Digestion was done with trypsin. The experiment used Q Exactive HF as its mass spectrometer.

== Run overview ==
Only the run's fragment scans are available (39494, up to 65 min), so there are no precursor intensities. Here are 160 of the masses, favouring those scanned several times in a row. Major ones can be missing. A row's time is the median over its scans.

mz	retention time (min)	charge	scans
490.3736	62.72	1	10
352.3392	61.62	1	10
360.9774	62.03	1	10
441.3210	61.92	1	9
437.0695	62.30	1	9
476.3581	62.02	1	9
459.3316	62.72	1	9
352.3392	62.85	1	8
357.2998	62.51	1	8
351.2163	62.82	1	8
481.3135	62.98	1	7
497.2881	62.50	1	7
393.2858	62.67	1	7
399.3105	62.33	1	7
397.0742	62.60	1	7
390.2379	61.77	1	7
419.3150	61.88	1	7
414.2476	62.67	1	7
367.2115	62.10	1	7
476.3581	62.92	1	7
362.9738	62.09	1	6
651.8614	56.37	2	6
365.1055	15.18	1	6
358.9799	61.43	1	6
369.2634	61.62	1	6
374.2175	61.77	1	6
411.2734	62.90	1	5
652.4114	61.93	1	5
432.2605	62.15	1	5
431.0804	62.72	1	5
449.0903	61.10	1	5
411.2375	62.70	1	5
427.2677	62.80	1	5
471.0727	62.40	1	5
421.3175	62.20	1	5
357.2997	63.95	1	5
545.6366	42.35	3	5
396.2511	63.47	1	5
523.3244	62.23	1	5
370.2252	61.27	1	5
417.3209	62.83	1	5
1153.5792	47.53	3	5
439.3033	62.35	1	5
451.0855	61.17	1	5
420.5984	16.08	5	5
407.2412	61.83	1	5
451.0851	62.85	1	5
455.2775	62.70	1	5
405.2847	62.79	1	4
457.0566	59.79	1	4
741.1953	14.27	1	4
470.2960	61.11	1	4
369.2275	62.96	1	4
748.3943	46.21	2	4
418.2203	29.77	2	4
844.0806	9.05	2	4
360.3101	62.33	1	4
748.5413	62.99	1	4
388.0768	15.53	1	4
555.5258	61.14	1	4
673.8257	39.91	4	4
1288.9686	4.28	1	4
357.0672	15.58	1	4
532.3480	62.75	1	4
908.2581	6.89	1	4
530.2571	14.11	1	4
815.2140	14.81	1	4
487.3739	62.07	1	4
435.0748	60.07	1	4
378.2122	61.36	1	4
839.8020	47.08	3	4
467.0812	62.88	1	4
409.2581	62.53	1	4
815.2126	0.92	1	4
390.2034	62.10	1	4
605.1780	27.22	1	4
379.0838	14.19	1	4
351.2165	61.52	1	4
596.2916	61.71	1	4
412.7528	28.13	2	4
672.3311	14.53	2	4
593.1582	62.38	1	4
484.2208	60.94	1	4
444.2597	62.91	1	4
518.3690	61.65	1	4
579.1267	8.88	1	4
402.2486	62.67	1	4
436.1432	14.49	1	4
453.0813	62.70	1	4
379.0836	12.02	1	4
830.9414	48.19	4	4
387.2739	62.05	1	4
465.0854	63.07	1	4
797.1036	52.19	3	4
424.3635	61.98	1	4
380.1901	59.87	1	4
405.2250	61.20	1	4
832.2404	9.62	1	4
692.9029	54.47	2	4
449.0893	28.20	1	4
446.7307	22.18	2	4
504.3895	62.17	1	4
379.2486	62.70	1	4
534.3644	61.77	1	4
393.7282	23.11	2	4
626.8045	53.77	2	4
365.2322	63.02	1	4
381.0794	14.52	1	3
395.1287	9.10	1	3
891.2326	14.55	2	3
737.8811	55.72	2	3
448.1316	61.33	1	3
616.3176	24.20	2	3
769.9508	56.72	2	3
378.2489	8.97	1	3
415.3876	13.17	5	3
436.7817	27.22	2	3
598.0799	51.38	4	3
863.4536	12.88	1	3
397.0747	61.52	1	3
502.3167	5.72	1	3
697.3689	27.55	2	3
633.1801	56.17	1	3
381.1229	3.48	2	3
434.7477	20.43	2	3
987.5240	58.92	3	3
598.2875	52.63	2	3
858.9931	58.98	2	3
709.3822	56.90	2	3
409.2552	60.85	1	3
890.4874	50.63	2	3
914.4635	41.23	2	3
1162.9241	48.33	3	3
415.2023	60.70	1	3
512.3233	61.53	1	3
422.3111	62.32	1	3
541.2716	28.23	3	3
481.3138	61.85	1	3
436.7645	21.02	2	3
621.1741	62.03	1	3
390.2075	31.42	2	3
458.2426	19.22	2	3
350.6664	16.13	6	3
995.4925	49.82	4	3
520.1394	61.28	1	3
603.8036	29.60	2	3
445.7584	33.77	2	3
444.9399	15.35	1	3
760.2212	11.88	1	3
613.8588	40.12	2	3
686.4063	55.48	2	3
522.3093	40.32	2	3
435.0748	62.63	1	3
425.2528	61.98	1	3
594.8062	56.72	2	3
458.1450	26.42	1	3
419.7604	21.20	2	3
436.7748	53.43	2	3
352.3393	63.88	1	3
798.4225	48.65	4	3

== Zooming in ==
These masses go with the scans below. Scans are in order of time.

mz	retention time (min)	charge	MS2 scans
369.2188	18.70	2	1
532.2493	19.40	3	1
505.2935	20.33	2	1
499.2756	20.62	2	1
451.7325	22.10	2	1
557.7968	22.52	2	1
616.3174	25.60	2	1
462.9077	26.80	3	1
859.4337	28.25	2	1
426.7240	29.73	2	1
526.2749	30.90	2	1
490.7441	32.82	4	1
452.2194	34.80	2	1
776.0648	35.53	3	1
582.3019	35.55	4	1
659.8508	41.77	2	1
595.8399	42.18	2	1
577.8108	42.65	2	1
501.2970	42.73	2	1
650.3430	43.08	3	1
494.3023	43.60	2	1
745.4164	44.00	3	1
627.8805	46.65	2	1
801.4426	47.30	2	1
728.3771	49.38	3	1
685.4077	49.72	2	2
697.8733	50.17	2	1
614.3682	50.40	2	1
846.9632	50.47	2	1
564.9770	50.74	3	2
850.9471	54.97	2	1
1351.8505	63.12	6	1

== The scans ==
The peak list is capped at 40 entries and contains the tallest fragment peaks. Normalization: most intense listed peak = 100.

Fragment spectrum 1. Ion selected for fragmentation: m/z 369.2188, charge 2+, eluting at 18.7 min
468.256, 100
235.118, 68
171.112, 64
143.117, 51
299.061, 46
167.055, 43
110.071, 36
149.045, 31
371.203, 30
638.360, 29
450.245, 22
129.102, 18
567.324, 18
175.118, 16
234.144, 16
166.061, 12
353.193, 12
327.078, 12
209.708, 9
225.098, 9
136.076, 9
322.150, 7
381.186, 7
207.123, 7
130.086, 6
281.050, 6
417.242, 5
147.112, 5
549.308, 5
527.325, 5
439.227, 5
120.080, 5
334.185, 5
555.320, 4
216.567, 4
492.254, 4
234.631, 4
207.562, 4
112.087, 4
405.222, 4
Peptide: unknown

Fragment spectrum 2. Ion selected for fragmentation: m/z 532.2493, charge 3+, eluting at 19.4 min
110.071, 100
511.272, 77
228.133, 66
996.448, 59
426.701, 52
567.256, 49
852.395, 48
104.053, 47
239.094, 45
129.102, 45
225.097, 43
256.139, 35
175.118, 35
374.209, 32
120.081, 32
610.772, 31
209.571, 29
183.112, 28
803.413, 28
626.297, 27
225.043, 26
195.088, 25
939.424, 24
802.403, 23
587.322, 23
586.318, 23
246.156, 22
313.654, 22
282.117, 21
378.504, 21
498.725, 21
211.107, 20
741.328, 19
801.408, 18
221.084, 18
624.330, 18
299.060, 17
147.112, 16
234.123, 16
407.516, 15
Peptide: LNFSHGSPEDHQAR, firm, 99%
Peak identities: immonium H (110.07), y(4) (511.27), b(2) (228.13), y(9) (996.45), y(7) 2+ (426.70), y(10) 2+ (567.26), y(7) (852.40), int. SH (225.10), y(4) 2+ (256.14), y(1) (175.12), y(3) (374.21), immonium F (120.08), y(11) 2+ (610.77), y(5) (626.30), int. HG (195.09), y(8) (939.42), y(2) (246.16), y(5) 2+ (313.65), int. SHG (282.12), y(9) 2+ (498.73), b(2)-NH3 (211.11), y(13) 2+ (741.33), y(11) 3+ (407.52)

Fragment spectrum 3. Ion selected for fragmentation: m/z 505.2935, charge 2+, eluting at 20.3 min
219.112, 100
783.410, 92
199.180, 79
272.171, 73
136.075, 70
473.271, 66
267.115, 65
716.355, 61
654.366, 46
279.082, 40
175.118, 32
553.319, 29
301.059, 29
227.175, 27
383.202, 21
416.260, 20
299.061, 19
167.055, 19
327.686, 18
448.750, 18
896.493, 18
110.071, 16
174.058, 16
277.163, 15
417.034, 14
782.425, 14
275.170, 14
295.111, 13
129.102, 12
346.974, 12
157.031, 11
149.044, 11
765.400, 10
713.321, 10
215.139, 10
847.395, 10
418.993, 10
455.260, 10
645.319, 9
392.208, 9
Peptide: LLETHQIR, firm, 99%
Peak identities: y(6) (783.41), a(2) (199.18), y(5) (654.37), y(1) (175.12), y(4) (553.32), b(2) (227.18), y(6)-H2O 2+ (383.20), y(3) (416.26), y(5) 2+ (327.69), y(7) 2+ (448.75), y(7) (896.49), immonium H (110.07), y(4) 2+ (277.16), y(6)-H2O (765.40), y(6) 2+ (392.21)
Apparently also in the isolation window: YMAGDPTAGK, charge 2, m/z 505.73; its peaks: y(3) (275.17), b(2) (295.11), y(5) (473.27), y(7) (645.32), y(8) (716.36), y(9) (847.40)

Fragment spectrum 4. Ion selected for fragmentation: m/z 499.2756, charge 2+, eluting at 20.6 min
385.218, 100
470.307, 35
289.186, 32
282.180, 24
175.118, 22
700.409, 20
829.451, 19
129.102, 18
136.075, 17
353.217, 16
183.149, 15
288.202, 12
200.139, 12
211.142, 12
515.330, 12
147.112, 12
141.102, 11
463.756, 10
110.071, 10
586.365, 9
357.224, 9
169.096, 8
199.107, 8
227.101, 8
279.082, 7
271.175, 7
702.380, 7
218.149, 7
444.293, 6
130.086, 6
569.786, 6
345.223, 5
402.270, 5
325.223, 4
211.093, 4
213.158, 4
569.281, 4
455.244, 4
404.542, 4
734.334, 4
Peptide: APENAAVAVR, firm, 99%
Peak identities: y(1) (175.12), y(7) (700.41), y(8) (829.45), y(5) (515.33), a(2) (141.10), y(9) 2+ (463.76), y(6) (586.37), b(2) (169.10), y(4) (444.29), y(3) (345.22), y(9)-NH3 2+ (455.24)

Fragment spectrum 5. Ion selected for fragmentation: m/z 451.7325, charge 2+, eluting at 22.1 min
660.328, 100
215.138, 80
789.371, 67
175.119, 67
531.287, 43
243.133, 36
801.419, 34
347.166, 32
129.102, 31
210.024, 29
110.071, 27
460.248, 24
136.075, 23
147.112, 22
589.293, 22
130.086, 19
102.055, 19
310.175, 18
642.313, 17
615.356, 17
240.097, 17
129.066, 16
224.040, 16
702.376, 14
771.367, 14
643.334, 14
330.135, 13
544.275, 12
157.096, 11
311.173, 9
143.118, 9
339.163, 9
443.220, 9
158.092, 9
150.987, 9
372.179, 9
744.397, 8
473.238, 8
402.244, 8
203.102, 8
Peptide: IEEALGDR, firm, 99%
Peak identities: y(6) (660.33), a(2) (215.14), y(7) (789.37), y(1) (175.12), y(5) (531.29), b(2) (243.13), y(3) (347.17), y(4) (460.25), immonium E (102.06), y(6)-H2O (642.31), y(7)-H2O (771.37), y(1)-NH3 (158.09), b(3) (372.18)
Apparently also in the isolation window: VGENVNIR, charge 2, m/z 450.75; its peaks: b(2) (157.10), y(3) (402.24), y(5) (615.36), y(6) (744.40), y(7) (801.42)

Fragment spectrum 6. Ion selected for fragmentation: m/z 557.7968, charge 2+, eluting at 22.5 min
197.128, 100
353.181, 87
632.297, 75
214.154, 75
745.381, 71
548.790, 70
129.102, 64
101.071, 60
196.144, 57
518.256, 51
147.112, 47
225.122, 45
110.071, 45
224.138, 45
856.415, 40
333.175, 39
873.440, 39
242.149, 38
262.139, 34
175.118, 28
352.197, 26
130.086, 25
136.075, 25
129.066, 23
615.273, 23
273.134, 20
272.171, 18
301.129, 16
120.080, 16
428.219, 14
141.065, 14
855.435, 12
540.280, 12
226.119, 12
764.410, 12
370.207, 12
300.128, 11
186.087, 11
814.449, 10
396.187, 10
Peptide: QLQLNGQADK, firm, 99%
Peak identities: b(3)-NH3 (353.18), y(6) (632.30), a(2) (214.15), y(7) (745.38), precursor-H2O 2+ (548.79), y(1)-H2O (129.10), a(1) (101.07), y(5) (518.26), y(1) (147.11), b(2)-NH3 (225.12), b(2)-H2O (224.14), y(8)-NH3 (856.42), y(3) (333.18), y(8) (873.44), b(2) (242.15), y(2) (262.14), b(3)-H2O (352.20), y(1)-NH3 (130.09), y(6)-NH3 (615.27), y(8)-H2O 2+ (428.22), y(8)-H2O (855.44), b(3) (370.21), int. NGQ (300.13), int. GQ (186.09)

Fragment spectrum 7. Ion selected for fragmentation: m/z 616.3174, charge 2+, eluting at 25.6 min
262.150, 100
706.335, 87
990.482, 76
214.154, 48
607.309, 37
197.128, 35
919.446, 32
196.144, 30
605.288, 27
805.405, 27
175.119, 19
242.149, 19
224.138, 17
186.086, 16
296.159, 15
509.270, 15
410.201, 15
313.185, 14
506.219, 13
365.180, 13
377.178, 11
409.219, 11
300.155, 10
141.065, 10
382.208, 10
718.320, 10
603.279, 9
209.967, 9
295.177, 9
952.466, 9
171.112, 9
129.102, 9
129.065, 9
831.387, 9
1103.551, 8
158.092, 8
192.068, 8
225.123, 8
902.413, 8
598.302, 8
Peptide: QLANVTVEDSR, firm, 99%
Peak identities: y(2) (262.15), y(6) (706.34), y(9) (990.48), a(2) (214.15), precursor-H2O 2+ (607.31), y(8) (919.45), y(5) (605.29), y(7) (805.41), y(1) (175.12), b(2) (242.15), b(2)-H2O (224.14), int. AN (186.09), b(3)-NH3 (296.16), b(5)-NH3 (509.27), b(4)-NH3 (410.20), b(3) (313.19), y(4) (506.22), y(3) (377.18), b(4)-H2O (409.22), b(3)-H2O (295.18), b(9)-H2O (952.47), y(1)-NH3 (158.09), b(2)-NH3 (225.12), y(8)-NH3 (902.41)

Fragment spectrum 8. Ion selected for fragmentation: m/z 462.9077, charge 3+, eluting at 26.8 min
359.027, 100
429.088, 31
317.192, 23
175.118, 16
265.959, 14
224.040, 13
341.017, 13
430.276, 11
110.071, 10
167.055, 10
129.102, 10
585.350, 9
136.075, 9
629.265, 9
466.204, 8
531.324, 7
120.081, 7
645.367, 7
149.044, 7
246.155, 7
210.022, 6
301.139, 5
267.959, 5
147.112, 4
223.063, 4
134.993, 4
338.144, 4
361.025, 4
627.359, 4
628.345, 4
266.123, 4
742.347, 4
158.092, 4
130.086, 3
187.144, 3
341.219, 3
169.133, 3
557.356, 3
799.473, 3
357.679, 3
Peptide: AEHQYLNTLAAR, firm, 99%
Peak identities: y(3) (317.19), y(1) (175.12), y(4) (430.28), immonium H (110.07), immonium Y (136.08), b(5) (629.27), b(4) (466.20), y(5) (531.32), y(6) (645.37), y(2) (246.16), b(3) (338.14), y(6)-H2O (627.36), y(6)-NH3 (628.35), b(6) (742.35), y(1)-NH3 (158.09)

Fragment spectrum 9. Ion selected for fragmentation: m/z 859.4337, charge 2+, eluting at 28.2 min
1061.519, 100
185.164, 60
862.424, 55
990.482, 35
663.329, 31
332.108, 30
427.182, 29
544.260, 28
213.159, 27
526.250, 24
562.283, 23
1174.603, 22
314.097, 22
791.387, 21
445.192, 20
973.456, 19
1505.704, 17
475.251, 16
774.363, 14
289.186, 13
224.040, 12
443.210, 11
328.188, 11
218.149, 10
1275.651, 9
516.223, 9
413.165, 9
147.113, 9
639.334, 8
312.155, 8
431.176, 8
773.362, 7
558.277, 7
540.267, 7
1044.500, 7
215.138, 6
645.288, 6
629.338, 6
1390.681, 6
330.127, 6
Peptide: LVDDTIAQAQTSGEAAK, firm, 99%
Peak identities: y(11) (1061.52), a(2) (185.16), y(9) (862.42), y(10) (990.48), y(7) (663.33), int. DDT (332.11), b(5) (544.26), b(2) (213.16), b(5)-H2O (526.25), y(6) (562.28), y(12) (1174.60), int. DDT-H2O (314.10), y(8) (791.39), int. DDTI (445.19), y(10)-NH3 (973.46), y(15) (1505.70), y(5) (475.25), y(8)-NH3 (774.36), y(3) (289.19), b(4) (443.21), b(3) (328.19), y(2) (218.15), y(13) (1275.65), y(1) (147.11), b(6)-H2O (639.33), int. VDDT (431.18), y(11)-NH3 (1044.50), int. TI (215.14), y(14) (1390.68), int. VDD (330.13)

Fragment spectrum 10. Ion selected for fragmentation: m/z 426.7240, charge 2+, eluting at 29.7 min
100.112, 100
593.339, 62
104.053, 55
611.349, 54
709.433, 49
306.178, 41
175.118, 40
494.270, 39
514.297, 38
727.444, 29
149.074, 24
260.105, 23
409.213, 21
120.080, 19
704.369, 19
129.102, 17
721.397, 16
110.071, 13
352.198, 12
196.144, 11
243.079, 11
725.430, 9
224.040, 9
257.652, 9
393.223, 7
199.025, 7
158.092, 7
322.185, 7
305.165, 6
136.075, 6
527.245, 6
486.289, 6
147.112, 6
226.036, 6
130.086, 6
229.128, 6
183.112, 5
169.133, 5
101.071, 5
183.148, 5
Peptide: MQVTFAR, firm, 99%
Peak identities: y(5) (593.34), immonium M (104.05), y(1) (175.12), y(4) (494.27), b(2) (260.11), immonium F (120.08), y(6)-NH3 (704.37), y(6) (721.40), y(6)-H2O 2+ (352.20), b(2)-NH3 (243.08), y(3) (393.22), y(1)-NH3 (158.09), y(2)-NH3 (229.13), immonium Q (101.07)

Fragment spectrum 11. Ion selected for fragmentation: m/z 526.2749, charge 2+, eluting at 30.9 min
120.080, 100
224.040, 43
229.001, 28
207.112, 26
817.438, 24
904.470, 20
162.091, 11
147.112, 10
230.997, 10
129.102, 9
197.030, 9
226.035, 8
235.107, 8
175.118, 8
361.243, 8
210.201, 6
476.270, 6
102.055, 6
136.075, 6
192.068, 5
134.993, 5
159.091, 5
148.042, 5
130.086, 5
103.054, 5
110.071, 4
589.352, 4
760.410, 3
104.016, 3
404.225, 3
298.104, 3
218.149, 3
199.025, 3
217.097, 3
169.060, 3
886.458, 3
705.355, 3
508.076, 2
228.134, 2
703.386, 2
Peptide: FSGGNLDTLK, firm, 99%
Peak identities: immonium F (120.08), a(2) (207.11), y(8) (817.44), y(9) (904.47), y(1) (147.11), y(1)-H2O (129.10), b(2) (235.11), y(3) (361.24), y(4) (476.27), y(1)-NH3 (130.09), y(5) (589.35), y(7) (760.41), b(2)-H2O (217.10), y(9)-H2O (886.46), int. NL (228.13)

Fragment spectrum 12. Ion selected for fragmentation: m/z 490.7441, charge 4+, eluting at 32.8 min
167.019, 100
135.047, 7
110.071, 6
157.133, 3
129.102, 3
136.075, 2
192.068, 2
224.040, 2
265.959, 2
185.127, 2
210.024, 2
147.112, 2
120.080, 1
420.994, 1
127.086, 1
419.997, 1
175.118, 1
Peptide: LALVHFDAHTDTYANGSK, tentative, 60% or something else, tentative, 40%
Peak identities: immonium H (110.07), a(2) (157.13), y(1)-H2O (129.10), immonium Y (136.08), b(2) (185.13), y(1) (147.11), immonium F (120.08)

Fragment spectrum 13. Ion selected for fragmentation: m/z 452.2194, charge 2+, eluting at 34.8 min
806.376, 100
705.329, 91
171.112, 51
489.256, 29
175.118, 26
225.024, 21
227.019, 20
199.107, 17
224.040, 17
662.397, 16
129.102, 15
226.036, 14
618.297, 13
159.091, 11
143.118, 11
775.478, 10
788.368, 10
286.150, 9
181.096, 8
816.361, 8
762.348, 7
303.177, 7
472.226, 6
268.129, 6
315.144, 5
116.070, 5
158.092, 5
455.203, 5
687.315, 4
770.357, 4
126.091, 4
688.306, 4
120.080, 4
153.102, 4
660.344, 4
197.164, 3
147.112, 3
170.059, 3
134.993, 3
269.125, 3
Peptide: IGDAEGWR, tentative, 45% or something else, tentative, 55%
Peak identities: b(2) (171.11), y(1) (175.12), y(5) (618.30), immonium W (159.09), a(2) (143.12), b(3)-H2O (268.13), y(1)-NH3 (158.09), b(2)-H2O (153.10)

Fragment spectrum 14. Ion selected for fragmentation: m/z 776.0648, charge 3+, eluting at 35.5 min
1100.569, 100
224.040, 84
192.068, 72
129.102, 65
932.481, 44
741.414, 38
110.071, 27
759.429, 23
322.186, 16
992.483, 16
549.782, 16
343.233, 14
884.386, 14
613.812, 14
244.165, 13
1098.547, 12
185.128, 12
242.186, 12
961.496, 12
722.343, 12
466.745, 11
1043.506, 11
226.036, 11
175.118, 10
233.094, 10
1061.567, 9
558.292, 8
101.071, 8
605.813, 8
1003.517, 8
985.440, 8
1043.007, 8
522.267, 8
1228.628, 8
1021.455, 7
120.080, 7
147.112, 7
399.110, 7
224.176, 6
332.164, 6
Peptide: KLTPSTEGFHQPAPLAEAEFR, firm, 99%
Peak identities: y(10) (1100.57), y(8) (932.48), immonium H (110.07), y(2) (322.19), y(18) 2+ (992.48), b(10) 2+ (549.78), b(3) (343.23), b(11) 2+ (613.81), b(10) (1098.55), int. LA (185.13), b(2) (242.19), b(9) (961.50), y(6) (722.34), y(8) 2+ (466.75), y(19) 2+ 13C (1043.51), y(1) (175.12), immonium Q (101.07), y(11)-H2O 2+ (605.81), y(9) (1003.52), y(19) 2+ (1043.01), y(4) (522.27), y(11) (1228.63), immonium F (120.08), b(2)-H2O (224.18)

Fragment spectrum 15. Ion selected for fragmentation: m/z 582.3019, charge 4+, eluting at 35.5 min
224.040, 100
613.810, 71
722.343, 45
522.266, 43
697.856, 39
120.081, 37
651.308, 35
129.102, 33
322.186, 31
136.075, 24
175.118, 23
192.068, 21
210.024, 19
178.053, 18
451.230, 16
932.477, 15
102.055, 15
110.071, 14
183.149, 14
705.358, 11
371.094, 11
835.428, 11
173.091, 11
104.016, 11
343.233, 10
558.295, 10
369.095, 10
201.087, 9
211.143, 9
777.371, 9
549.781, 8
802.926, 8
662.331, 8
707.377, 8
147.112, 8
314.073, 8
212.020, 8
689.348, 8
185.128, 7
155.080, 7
The same neutral mass as scan 14, at another charge and at about the same time. Shared peaks include that scan's b(3), b(10) 2+, b(11) 2+, y(1), y(2), y(4), y(6) and y(8).
Peptide: KLTPSTEGFHQPAPLAEAEFR, firm, 99%
Peak identities: b(11) 2+ (613.81), y(6) (722.34), y(4) (522.27), b(13) 2+ (697.86), immonium F (120.08), y(5) (651.31), y(2) (322.19), y(1) (175.12), y(3) (451.23), y(8) (932.48), immonium E (102.06), immonium H (110.07), int. PL-CO (183.15), y(7) (835.43), int. AE-CO (173.09), b(3) (343.23), int. AE (201.09), int. PL (211.14), b(10) 2+ (549.78), b(15) 2+ (802.93), b(12) 2+ (662.33), b(13)-NH3 2+ (689.35), int. LA (185.13)

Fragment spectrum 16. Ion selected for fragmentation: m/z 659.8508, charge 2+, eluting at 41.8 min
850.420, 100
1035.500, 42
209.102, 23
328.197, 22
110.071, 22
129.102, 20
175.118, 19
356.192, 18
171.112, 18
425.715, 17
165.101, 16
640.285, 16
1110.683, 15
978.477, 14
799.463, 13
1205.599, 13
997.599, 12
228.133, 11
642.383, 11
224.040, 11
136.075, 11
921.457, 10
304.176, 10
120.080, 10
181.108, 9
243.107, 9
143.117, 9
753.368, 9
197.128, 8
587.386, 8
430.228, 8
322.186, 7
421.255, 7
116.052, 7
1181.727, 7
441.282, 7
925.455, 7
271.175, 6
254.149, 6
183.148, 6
Peptide: IGLGGAPLGNMYR, tentative, 60% or IGLGGAPLGNM[Oxidation]FR, speculative, 30%
The fragments do not clearly separate these candidates.
Peak identities under the best match: y(7) (850.42), y(10) (1035.50), y(1) (175.12), b(2) (171.11), y(7) 2+ (425.72), y(5) (640.29), y(9) (978.48), y(12) (1205.60), int. GLG (228.13), immonium Y (136.08), y(8) (921.46), a(2) (143.12), y(6) (753.37)

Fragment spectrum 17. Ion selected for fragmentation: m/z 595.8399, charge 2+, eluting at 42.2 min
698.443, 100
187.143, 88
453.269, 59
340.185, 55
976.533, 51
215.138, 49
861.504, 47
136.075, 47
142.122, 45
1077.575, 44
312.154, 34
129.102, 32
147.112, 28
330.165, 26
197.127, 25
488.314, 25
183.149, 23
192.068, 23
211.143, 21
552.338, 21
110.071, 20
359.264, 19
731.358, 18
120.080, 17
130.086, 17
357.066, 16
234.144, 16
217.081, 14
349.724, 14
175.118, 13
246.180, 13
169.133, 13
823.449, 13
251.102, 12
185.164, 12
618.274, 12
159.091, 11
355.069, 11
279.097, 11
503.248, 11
Peptide: ITDYPIELVK, firm, 99%
Peak identities: y(6) (698.44), a(2) (187.14), int. PIEL (453.27), int. PIE (340.19), y(8) (976.53), b(2) (215.14), y(7) (861.50), immonium Y (136.08), y(9) (1077.58), b(3)-H2O (312.15), y(1)-H2O (129.10), y(1) (147.11), b(3) (330.17), b(2)-H2O (197.13), int. PI-CO (183.15), int. PI (211.14), int. PIELV (552.34), y(3) (359.26), y(1)-NH3 (130.09), int. TD (217.08), y(6) 2+ (349.72), y(2) (246.18), int. DY-CO (251.10), int. DY (279.10), int. YPIE (503.25)

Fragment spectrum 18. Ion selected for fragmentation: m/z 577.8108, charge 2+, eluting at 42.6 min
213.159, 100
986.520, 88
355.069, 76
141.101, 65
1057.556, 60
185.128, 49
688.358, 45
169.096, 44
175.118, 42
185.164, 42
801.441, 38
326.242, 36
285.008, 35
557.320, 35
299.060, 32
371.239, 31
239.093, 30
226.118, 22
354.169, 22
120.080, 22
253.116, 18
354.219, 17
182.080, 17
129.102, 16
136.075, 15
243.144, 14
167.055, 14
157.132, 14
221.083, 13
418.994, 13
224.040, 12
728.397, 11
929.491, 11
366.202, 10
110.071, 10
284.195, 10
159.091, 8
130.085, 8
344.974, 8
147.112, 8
Peptide: unknown

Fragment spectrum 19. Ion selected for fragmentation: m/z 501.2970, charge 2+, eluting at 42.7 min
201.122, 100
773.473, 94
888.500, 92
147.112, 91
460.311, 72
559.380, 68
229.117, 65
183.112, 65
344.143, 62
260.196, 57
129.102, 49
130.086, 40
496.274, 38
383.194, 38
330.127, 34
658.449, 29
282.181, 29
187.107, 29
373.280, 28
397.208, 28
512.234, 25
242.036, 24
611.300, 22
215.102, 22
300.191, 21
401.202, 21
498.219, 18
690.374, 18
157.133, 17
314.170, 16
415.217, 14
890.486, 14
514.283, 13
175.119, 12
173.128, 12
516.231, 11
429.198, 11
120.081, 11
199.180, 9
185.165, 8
Peptide: LDDVVSLIK, firm, 99%
Peak identities: a(2) (201.12), y(7) (773.47), y(8) (888.50), y(1) (147.11), y(4) (460.31), y(5) (559.38), b(2) (229.12), b(3) (344.14), y(2) (260.20), y(1)-H2O (129.10), y(1)-NH3 (130.09), int. DDV (330.13), y(6) (658.45), int. VSL-H2O (282.18), int. VS (187.11), y(3) (373.28), b(6)-H2O (611.30), int. DV (215.10), int. VSL (300.19), int. DVVS (401.20), int. DVV (314.17), int. DDVV (429.20)

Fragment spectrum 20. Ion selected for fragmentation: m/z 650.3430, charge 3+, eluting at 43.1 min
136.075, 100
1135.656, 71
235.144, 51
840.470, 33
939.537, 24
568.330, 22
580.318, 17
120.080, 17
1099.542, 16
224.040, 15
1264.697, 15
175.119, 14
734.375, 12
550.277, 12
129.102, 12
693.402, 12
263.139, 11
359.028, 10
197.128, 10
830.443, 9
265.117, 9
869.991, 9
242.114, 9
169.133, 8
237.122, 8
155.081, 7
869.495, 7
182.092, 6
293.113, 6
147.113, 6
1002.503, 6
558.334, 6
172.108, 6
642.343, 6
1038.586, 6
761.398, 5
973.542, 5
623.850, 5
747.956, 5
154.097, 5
Peptide: VYGTTYEPVVFIYNKR, firm, 99%
Peak identities: immonium Y (136.08), y(9) (1135.66), a(2) (235.14), y(6) (840.47), y(7) (939.54), y(9) 2+ (568.33), y(4) (580.32), immonium F (120.08), y(10) (1264.70), y(1) (175.12), y(5) (693.40), b(2) (263.14), int. PV (197.13), int. TY (265.12), int. PV-CO (169.13), int. TY-CO (237.12), int. YE (293.11), y(10)-H2O 2+ (623.85)

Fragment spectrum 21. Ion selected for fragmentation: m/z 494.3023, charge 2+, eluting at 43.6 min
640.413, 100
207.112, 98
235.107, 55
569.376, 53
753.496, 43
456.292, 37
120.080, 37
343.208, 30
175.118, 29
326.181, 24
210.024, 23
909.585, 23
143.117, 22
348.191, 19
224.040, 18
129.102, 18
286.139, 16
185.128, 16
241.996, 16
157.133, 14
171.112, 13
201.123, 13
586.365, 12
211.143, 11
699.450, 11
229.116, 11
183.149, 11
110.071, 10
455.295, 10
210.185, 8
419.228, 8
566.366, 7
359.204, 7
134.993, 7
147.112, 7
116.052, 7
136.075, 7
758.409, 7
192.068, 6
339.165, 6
Peptide: SFIAIIPAR, firm, 99%
Peak identities: y(6) (640.41), a(2) (207.11), b(2) (235.11), y(5) (569.38), y(7) (753.50), y(4) (456.29), immonium F (120.08), y(3) (343.21), y(1) (175.12), y(3)-NH3 (326.18), b(3) (348.19), int. IA (185.13), int. IA-CO (157.13), int. IP (211.14), int. IP-CO (183.15), b(4) (419.23)

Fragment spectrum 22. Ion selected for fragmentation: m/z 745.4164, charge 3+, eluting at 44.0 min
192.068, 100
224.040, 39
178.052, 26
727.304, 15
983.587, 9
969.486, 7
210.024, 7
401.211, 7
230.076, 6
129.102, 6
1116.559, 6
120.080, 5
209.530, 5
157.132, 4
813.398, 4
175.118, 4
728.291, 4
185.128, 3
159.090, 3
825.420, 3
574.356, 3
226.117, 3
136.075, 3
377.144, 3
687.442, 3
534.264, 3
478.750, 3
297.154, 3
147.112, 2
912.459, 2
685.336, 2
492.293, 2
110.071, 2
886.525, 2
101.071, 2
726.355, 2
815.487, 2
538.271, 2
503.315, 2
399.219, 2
Peptide: LAPQKDWAVNQPAQLAATLAK, good, 90%
Peak identities: y(10) (983.59), y(1)-H2O (129.10), a(2) (157.13), b(2) (185.13), immonium W (159.09), y(6) (574.36), y(7) (687.44), y(1) (147.11), y(10) 2+ (492.29), y(9) (886.53), immonium Q (101.07), y(8) (815.49), y(5) (503.32)

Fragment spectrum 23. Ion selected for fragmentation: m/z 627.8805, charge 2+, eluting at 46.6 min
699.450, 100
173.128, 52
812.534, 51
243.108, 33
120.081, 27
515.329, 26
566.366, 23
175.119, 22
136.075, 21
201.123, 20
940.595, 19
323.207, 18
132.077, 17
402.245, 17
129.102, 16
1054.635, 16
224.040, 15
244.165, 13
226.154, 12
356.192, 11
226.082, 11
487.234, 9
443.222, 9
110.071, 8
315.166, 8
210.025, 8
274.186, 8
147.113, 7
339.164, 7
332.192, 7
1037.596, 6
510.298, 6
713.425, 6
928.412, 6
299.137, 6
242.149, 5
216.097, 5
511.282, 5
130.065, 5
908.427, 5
Peptide: SLNQLALLQVR, firm, 98%
Peak identities: y(6) (699.45), a(2) (173.13), y(7) (812.53), int. NQ (243.11), y(4) (515.33), y(1) (175.12), b(2) (201.12), y(8) (940.60), y(3) (402.25), y(9) (1054.64), int. LNQ (356.19), b(4) (443.22), b(3) (315.17), y(2) (274.19), int. QL (242.15)

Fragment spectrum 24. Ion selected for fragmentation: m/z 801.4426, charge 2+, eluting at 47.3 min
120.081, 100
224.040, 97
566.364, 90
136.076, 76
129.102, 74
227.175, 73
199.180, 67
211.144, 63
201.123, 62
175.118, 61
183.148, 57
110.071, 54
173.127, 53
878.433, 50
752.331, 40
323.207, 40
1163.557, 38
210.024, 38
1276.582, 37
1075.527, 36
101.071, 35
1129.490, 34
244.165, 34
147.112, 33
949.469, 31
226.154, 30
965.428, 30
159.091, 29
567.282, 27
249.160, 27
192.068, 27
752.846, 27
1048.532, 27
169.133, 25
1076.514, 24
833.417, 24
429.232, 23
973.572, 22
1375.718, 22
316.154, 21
Peptide: LIVIDVAPVDYQTR, good, 90%
Peak identities: immonium Y (136.08), b(2) (227.18), a(2) (199.18), y(1) (175.12), y(7) (878.43), y(10) (1163.56), immonium Q (101.07), y(8) (949.47), y(4) (567.28), y(9) (1048.53), y(12) (1375.72)

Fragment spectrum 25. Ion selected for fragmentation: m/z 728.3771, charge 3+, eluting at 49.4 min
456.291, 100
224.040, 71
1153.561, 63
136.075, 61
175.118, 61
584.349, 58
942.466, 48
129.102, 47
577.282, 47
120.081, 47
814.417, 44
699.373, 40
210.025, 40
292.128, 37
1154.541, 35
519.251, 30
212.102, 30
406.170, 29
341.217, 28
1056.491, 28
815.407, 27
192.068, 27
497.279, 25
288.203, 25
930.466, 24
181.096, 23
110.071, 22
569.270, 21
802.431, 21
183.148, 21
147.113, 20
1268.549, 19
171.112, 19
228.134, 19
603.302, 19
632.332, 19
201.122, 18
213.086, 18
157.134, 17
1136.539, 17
Peptide: YQNLLVAIDPNQDDQPALR, good, 90% or YQNILVAIDPNQDDQPALR, speculative, 10%
These differ only by I and L, which have the same mass.
Peak identities under the best match: y(4) (456.29), y(10) (1153.56), immonium Y (136.08), y(1) (175.12), y(5) (584.35), y(8) (942.47), y(10) 2+ (577.28), y(7) (814.42), y(6) (699.37), b(2) (292.13), b(4) (519.25), int. PN (212.10), b(3) (406.17), int. NLL (341.22), y(9) (1056.49), y(2) (288.20), b(7) (802.43), int. VA (171.11), int. NL (228.13), b(5) (632.33), int. DP (213.09), y(10)-NH3 (1136.54)

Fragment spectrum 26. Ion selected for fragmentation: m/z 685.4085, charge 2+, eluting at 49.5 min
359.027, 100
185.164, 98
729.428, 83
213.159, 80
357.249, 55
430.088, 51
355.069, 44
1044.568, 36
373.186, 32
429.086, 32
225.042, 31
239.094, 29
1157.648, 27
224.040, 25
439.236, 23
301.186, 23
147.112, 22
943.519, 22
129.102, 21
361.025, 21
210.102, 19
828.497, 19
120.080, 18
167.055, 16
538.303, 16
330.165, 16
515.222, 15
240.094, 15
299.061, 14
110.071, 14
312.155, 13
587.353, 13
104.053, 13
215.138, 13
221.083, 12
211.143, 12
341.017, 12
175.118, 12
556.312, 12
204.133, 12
Peptide: LVITDVPFQPLK, firm, 99%
Peak identities: a(2) (185.16), y(6) (729.43), b(2) (213.16), y(3) (357.25), y(9) (1044.57), int. PFQ (373.19), y(10) (1157.65), y(1) (147.11), y(8) (943.52), y(1)-H2O (129.10), y(7) (828.50), immonium F (120.08), int. ITD (330.17), int. DVP (312.16), int. IT (215.14), int. PL (211.14)

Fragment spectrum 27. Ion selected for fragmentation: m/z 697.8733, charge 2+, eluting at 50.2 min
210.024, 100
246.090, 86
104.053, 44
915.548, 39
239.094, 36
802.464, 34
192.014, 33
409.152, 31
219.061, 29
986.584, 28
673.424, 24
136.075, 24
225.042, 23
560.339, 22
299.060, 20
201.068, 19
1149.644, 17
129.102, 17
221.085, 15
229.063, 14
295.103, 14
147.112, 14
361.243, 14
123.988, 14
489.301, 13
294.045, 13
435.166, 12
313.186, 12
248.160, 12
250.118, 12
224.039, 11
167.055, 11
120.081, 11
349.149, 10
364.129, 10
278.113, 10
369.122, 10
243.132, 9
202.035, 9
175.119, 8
Peptide: MNYALELAQLTK, fair, 65% or MNYALEIAQLTK, speculative, 35%
These differ only by I and L, which have the same mass.
Peak identities under the best match: b(2) (246.09), immonium M (104.05), y(8) (915.55), y(7) (802.46), b(3) (409.15), y(9) (986.58), y(6) (673.42), immonium Y (136.08), y(5) (560.34), y(10) (1149.64), y(1)-H2O (129.10), b(2)-NH3 (229.06), y(1) (147.11), y(3) (361.24), y(4) (489.30), int. LAQ (313.19), y(2) (248.16), int. NY-CO (250.12), int. NYA (349.15), int. NY (278.11), int. LE (243.13)

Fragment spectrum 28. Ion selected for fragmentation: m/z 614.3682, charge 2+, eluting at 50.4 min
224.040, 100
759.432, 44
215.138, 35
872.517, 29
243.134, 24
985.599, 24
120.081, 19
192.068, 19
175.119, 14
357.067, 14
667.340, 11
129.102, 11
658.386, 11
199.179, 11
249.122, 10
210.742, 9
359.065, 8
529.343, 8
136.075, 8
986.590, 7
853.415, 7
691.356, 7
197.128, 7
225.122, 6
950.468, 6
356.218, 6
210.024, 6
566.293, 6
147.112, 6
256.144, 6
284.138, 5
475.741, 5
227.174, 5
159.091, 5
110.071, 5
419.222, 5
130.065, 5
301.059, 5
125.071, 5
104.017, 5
Peptide: ELLLTEQLLR, firm, 99%
Peak identities: y(6) (759.43), a(2) (215.14), y(7) (872.52), b(2) (243.13), y(8) (985.60), y(1) (175.12), y(5) (658.39), y(4) (529.34), b(2)-H2O (225.12), b(3) (356.22)

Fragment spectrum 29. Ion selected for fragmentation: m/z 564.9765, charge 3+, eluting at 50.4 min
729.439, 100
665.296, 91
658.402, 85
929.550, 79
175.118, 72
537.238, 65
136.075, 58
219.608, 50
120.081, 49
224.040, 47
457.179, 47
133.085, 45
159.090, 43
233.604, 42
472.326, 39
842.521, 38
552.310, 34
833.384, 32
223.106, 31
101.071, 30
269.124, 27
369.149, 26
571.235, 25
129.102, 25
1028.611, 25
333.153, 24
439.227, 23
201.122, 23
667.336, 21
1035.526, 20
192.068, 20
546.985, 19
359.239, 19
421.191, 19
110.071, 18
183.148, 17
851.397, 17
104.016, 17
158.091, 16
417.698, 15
Peptide: HGSSPAQVSLAWLIAR, firm, 99%
Peak identities: y(6) (729.44), b(7) (665.30), y(5) (658.40), y(8) (929.55), y(1) (175.12), b(6) (537.24), immonium W (159.09), b(5) 2+ (233.60), y(4) (472.33), y(7) (842.52), b(9)-H2O (833.38), immonium Q (101.07), b(6) 2+ (269.12), b(4) (369.15), y(9) (1028.61), b(7) 2+ (333.15), int. SL (201.12), b(11) (1035.53), y(3) (359.24), immonium H (110.07), b(9) (851.40), y(1)-NH3 (158.09)

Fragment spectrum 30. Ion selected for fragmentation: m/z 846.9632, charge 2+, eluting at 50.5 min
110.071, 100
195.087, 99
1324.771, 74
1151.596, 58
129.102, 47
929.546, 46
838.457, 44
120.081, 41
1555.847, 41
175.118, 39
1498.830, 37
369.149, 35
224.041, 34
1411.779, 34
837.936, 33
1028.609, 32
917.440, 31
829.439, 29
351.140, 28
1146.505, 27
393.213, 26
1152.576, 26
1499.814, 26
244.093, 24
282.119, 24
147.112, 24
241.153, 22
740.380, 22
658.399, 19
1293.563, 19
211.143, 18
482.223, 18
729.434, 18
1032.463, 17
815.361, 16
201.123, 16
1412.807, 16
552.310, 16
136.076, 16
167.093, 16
Same neutral mass as scan 29, at another charge and at about the same time. Recurring here: scan 29's b(4), y(1), y(5), y(6), y(8) and y(9).
Peptide: HGSSPAQVSLAWLIAR, firm, 99%
Peak identities: immonium H (110.07), b(2) (195.09), y(12) (1324.77), y(8) (929.55), precursor-NH3 2+ (838.46), y(15) (1555.85), y(1) (175.12), y(14) (1498.83), b(4) (369.15), y(13) (1411.78), y(9) (1028.61), b(4)-H2O (351.14), b(3) (282.12), y(5) (658.40), y(6) (729.43), int. SL (201.12), a(2) (167.09)

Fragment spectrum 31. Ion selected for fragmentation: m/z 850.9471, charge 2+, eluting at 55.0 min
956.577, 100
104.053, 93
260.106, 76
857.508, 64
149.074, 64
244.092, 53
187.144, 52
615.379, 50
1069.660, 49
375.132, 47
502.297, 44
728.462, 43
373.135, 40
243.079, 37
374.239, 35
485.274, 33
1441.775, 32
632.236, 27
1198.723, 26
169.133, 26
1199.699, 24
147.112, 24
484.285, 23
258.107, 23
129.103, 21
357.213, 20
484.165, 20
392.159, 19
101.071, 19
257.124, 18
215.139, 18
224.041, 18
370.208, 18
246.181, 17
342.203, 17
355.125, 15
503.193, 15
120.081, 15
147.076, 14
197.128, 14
Peptide: MQDQEIVELLQQVK, firm, 99%
Peak identities: y(8) (956.58), immonium M (104.05), b(2) (260.11), y(7) (857.51), int. QD (244.09), y(5) (615.38), y(9) (1069.66), b(3) (375.13), y(4) (502.30), y(6) (728.46), int. DQE (373.14), b(2)-NH3 (243.08), y(3) (374.24), y(4)-NH3 (485.27), y(12) (1441.78), b(5) (632.24), y(1) (147.11), y(4)-H2O (484.29), int. QE (258.11), y(1)-H2O (129.10), y(3)-NH3 (357.21), immonium Q (101.07), int. QQ (257.12), int. LQQ (370.21), y(2) (246.18), int. EIV (342.20), int. DQE-H2O (355.13), b(4) (503.19)

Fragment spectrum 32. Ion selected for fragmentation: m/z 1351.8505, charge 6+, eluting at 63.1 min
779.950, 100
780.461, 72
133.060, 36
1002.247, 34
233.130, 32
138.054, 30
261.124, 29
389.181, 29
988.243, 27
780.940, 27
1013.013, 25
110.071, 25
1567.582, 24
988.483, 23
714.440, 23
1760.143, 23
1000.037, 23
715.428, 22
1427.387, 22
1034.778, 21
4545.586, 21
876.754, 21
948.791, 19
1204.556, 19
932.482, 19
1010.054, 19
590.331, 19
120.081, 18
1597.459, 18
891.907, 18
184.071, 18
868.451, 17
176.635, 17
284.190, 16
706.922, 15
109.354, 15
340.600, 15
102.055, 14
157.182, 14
Peptide: no peptide assigned

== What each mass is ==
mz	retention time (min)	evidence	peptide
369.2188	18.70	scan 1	unlabelled
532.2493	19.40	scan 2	LNFSHGSPEDHQAR
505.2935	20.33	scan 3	LLETHQIR
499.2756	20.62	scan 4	APENAAVAVR
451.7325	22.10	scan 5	IEEALGDR
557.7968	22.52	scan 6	QLQLNGQADK
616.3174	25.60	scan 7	QLANVTVEDSR
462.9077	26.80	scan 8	AEHQYLNTLAAR
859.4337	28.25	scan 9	LVDDTIAQAQTSGEAAK
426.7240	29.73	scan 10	MQVTFAR
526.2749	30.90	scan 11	FSGGNLDTLK
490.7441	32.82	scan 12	LALVHFDAHTDTYANGSK (uncertain)
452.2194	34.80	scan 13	IGDAEGWR (only a guess)
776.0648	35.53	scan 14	KLTPSTEGFHQPAPLAEAEFR
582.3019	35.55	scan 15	KLTPSTEGFHQPAPLAEAEFR
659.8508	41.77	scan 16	IGLGGAPLGNMYR (uncertain)
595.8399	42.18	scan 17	ITDYPIELVK
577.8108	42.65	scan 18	unlabelled
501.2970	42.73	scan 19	LDDVVSLIK
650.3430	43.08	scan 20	VYGTTYEPVVFIYNKR
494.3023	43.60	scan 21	SFIAIIPAR
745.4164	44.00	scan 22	LAPQKDWAVNQPAQLAATLAK
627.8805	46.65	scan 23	SLNQLALLQVR
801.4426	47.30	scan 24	LIVIDVAPVDYQTR
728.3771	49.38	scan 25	YQNLLVAIDPNQDDQPALR
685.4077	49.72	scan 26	LVITDVPFQPLK
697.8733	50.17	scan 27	MNYALELAQLTK (I or L uncertain)
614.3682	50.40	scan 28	ELLLTEQLLR
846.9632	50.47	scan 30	HGSSPAQVSLAWLIAR
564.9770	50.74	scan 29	HGSSPAQVSLAWLIAR
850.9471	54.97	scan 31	MQDQEIVELLQQVK
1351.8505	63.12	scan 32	unlabelled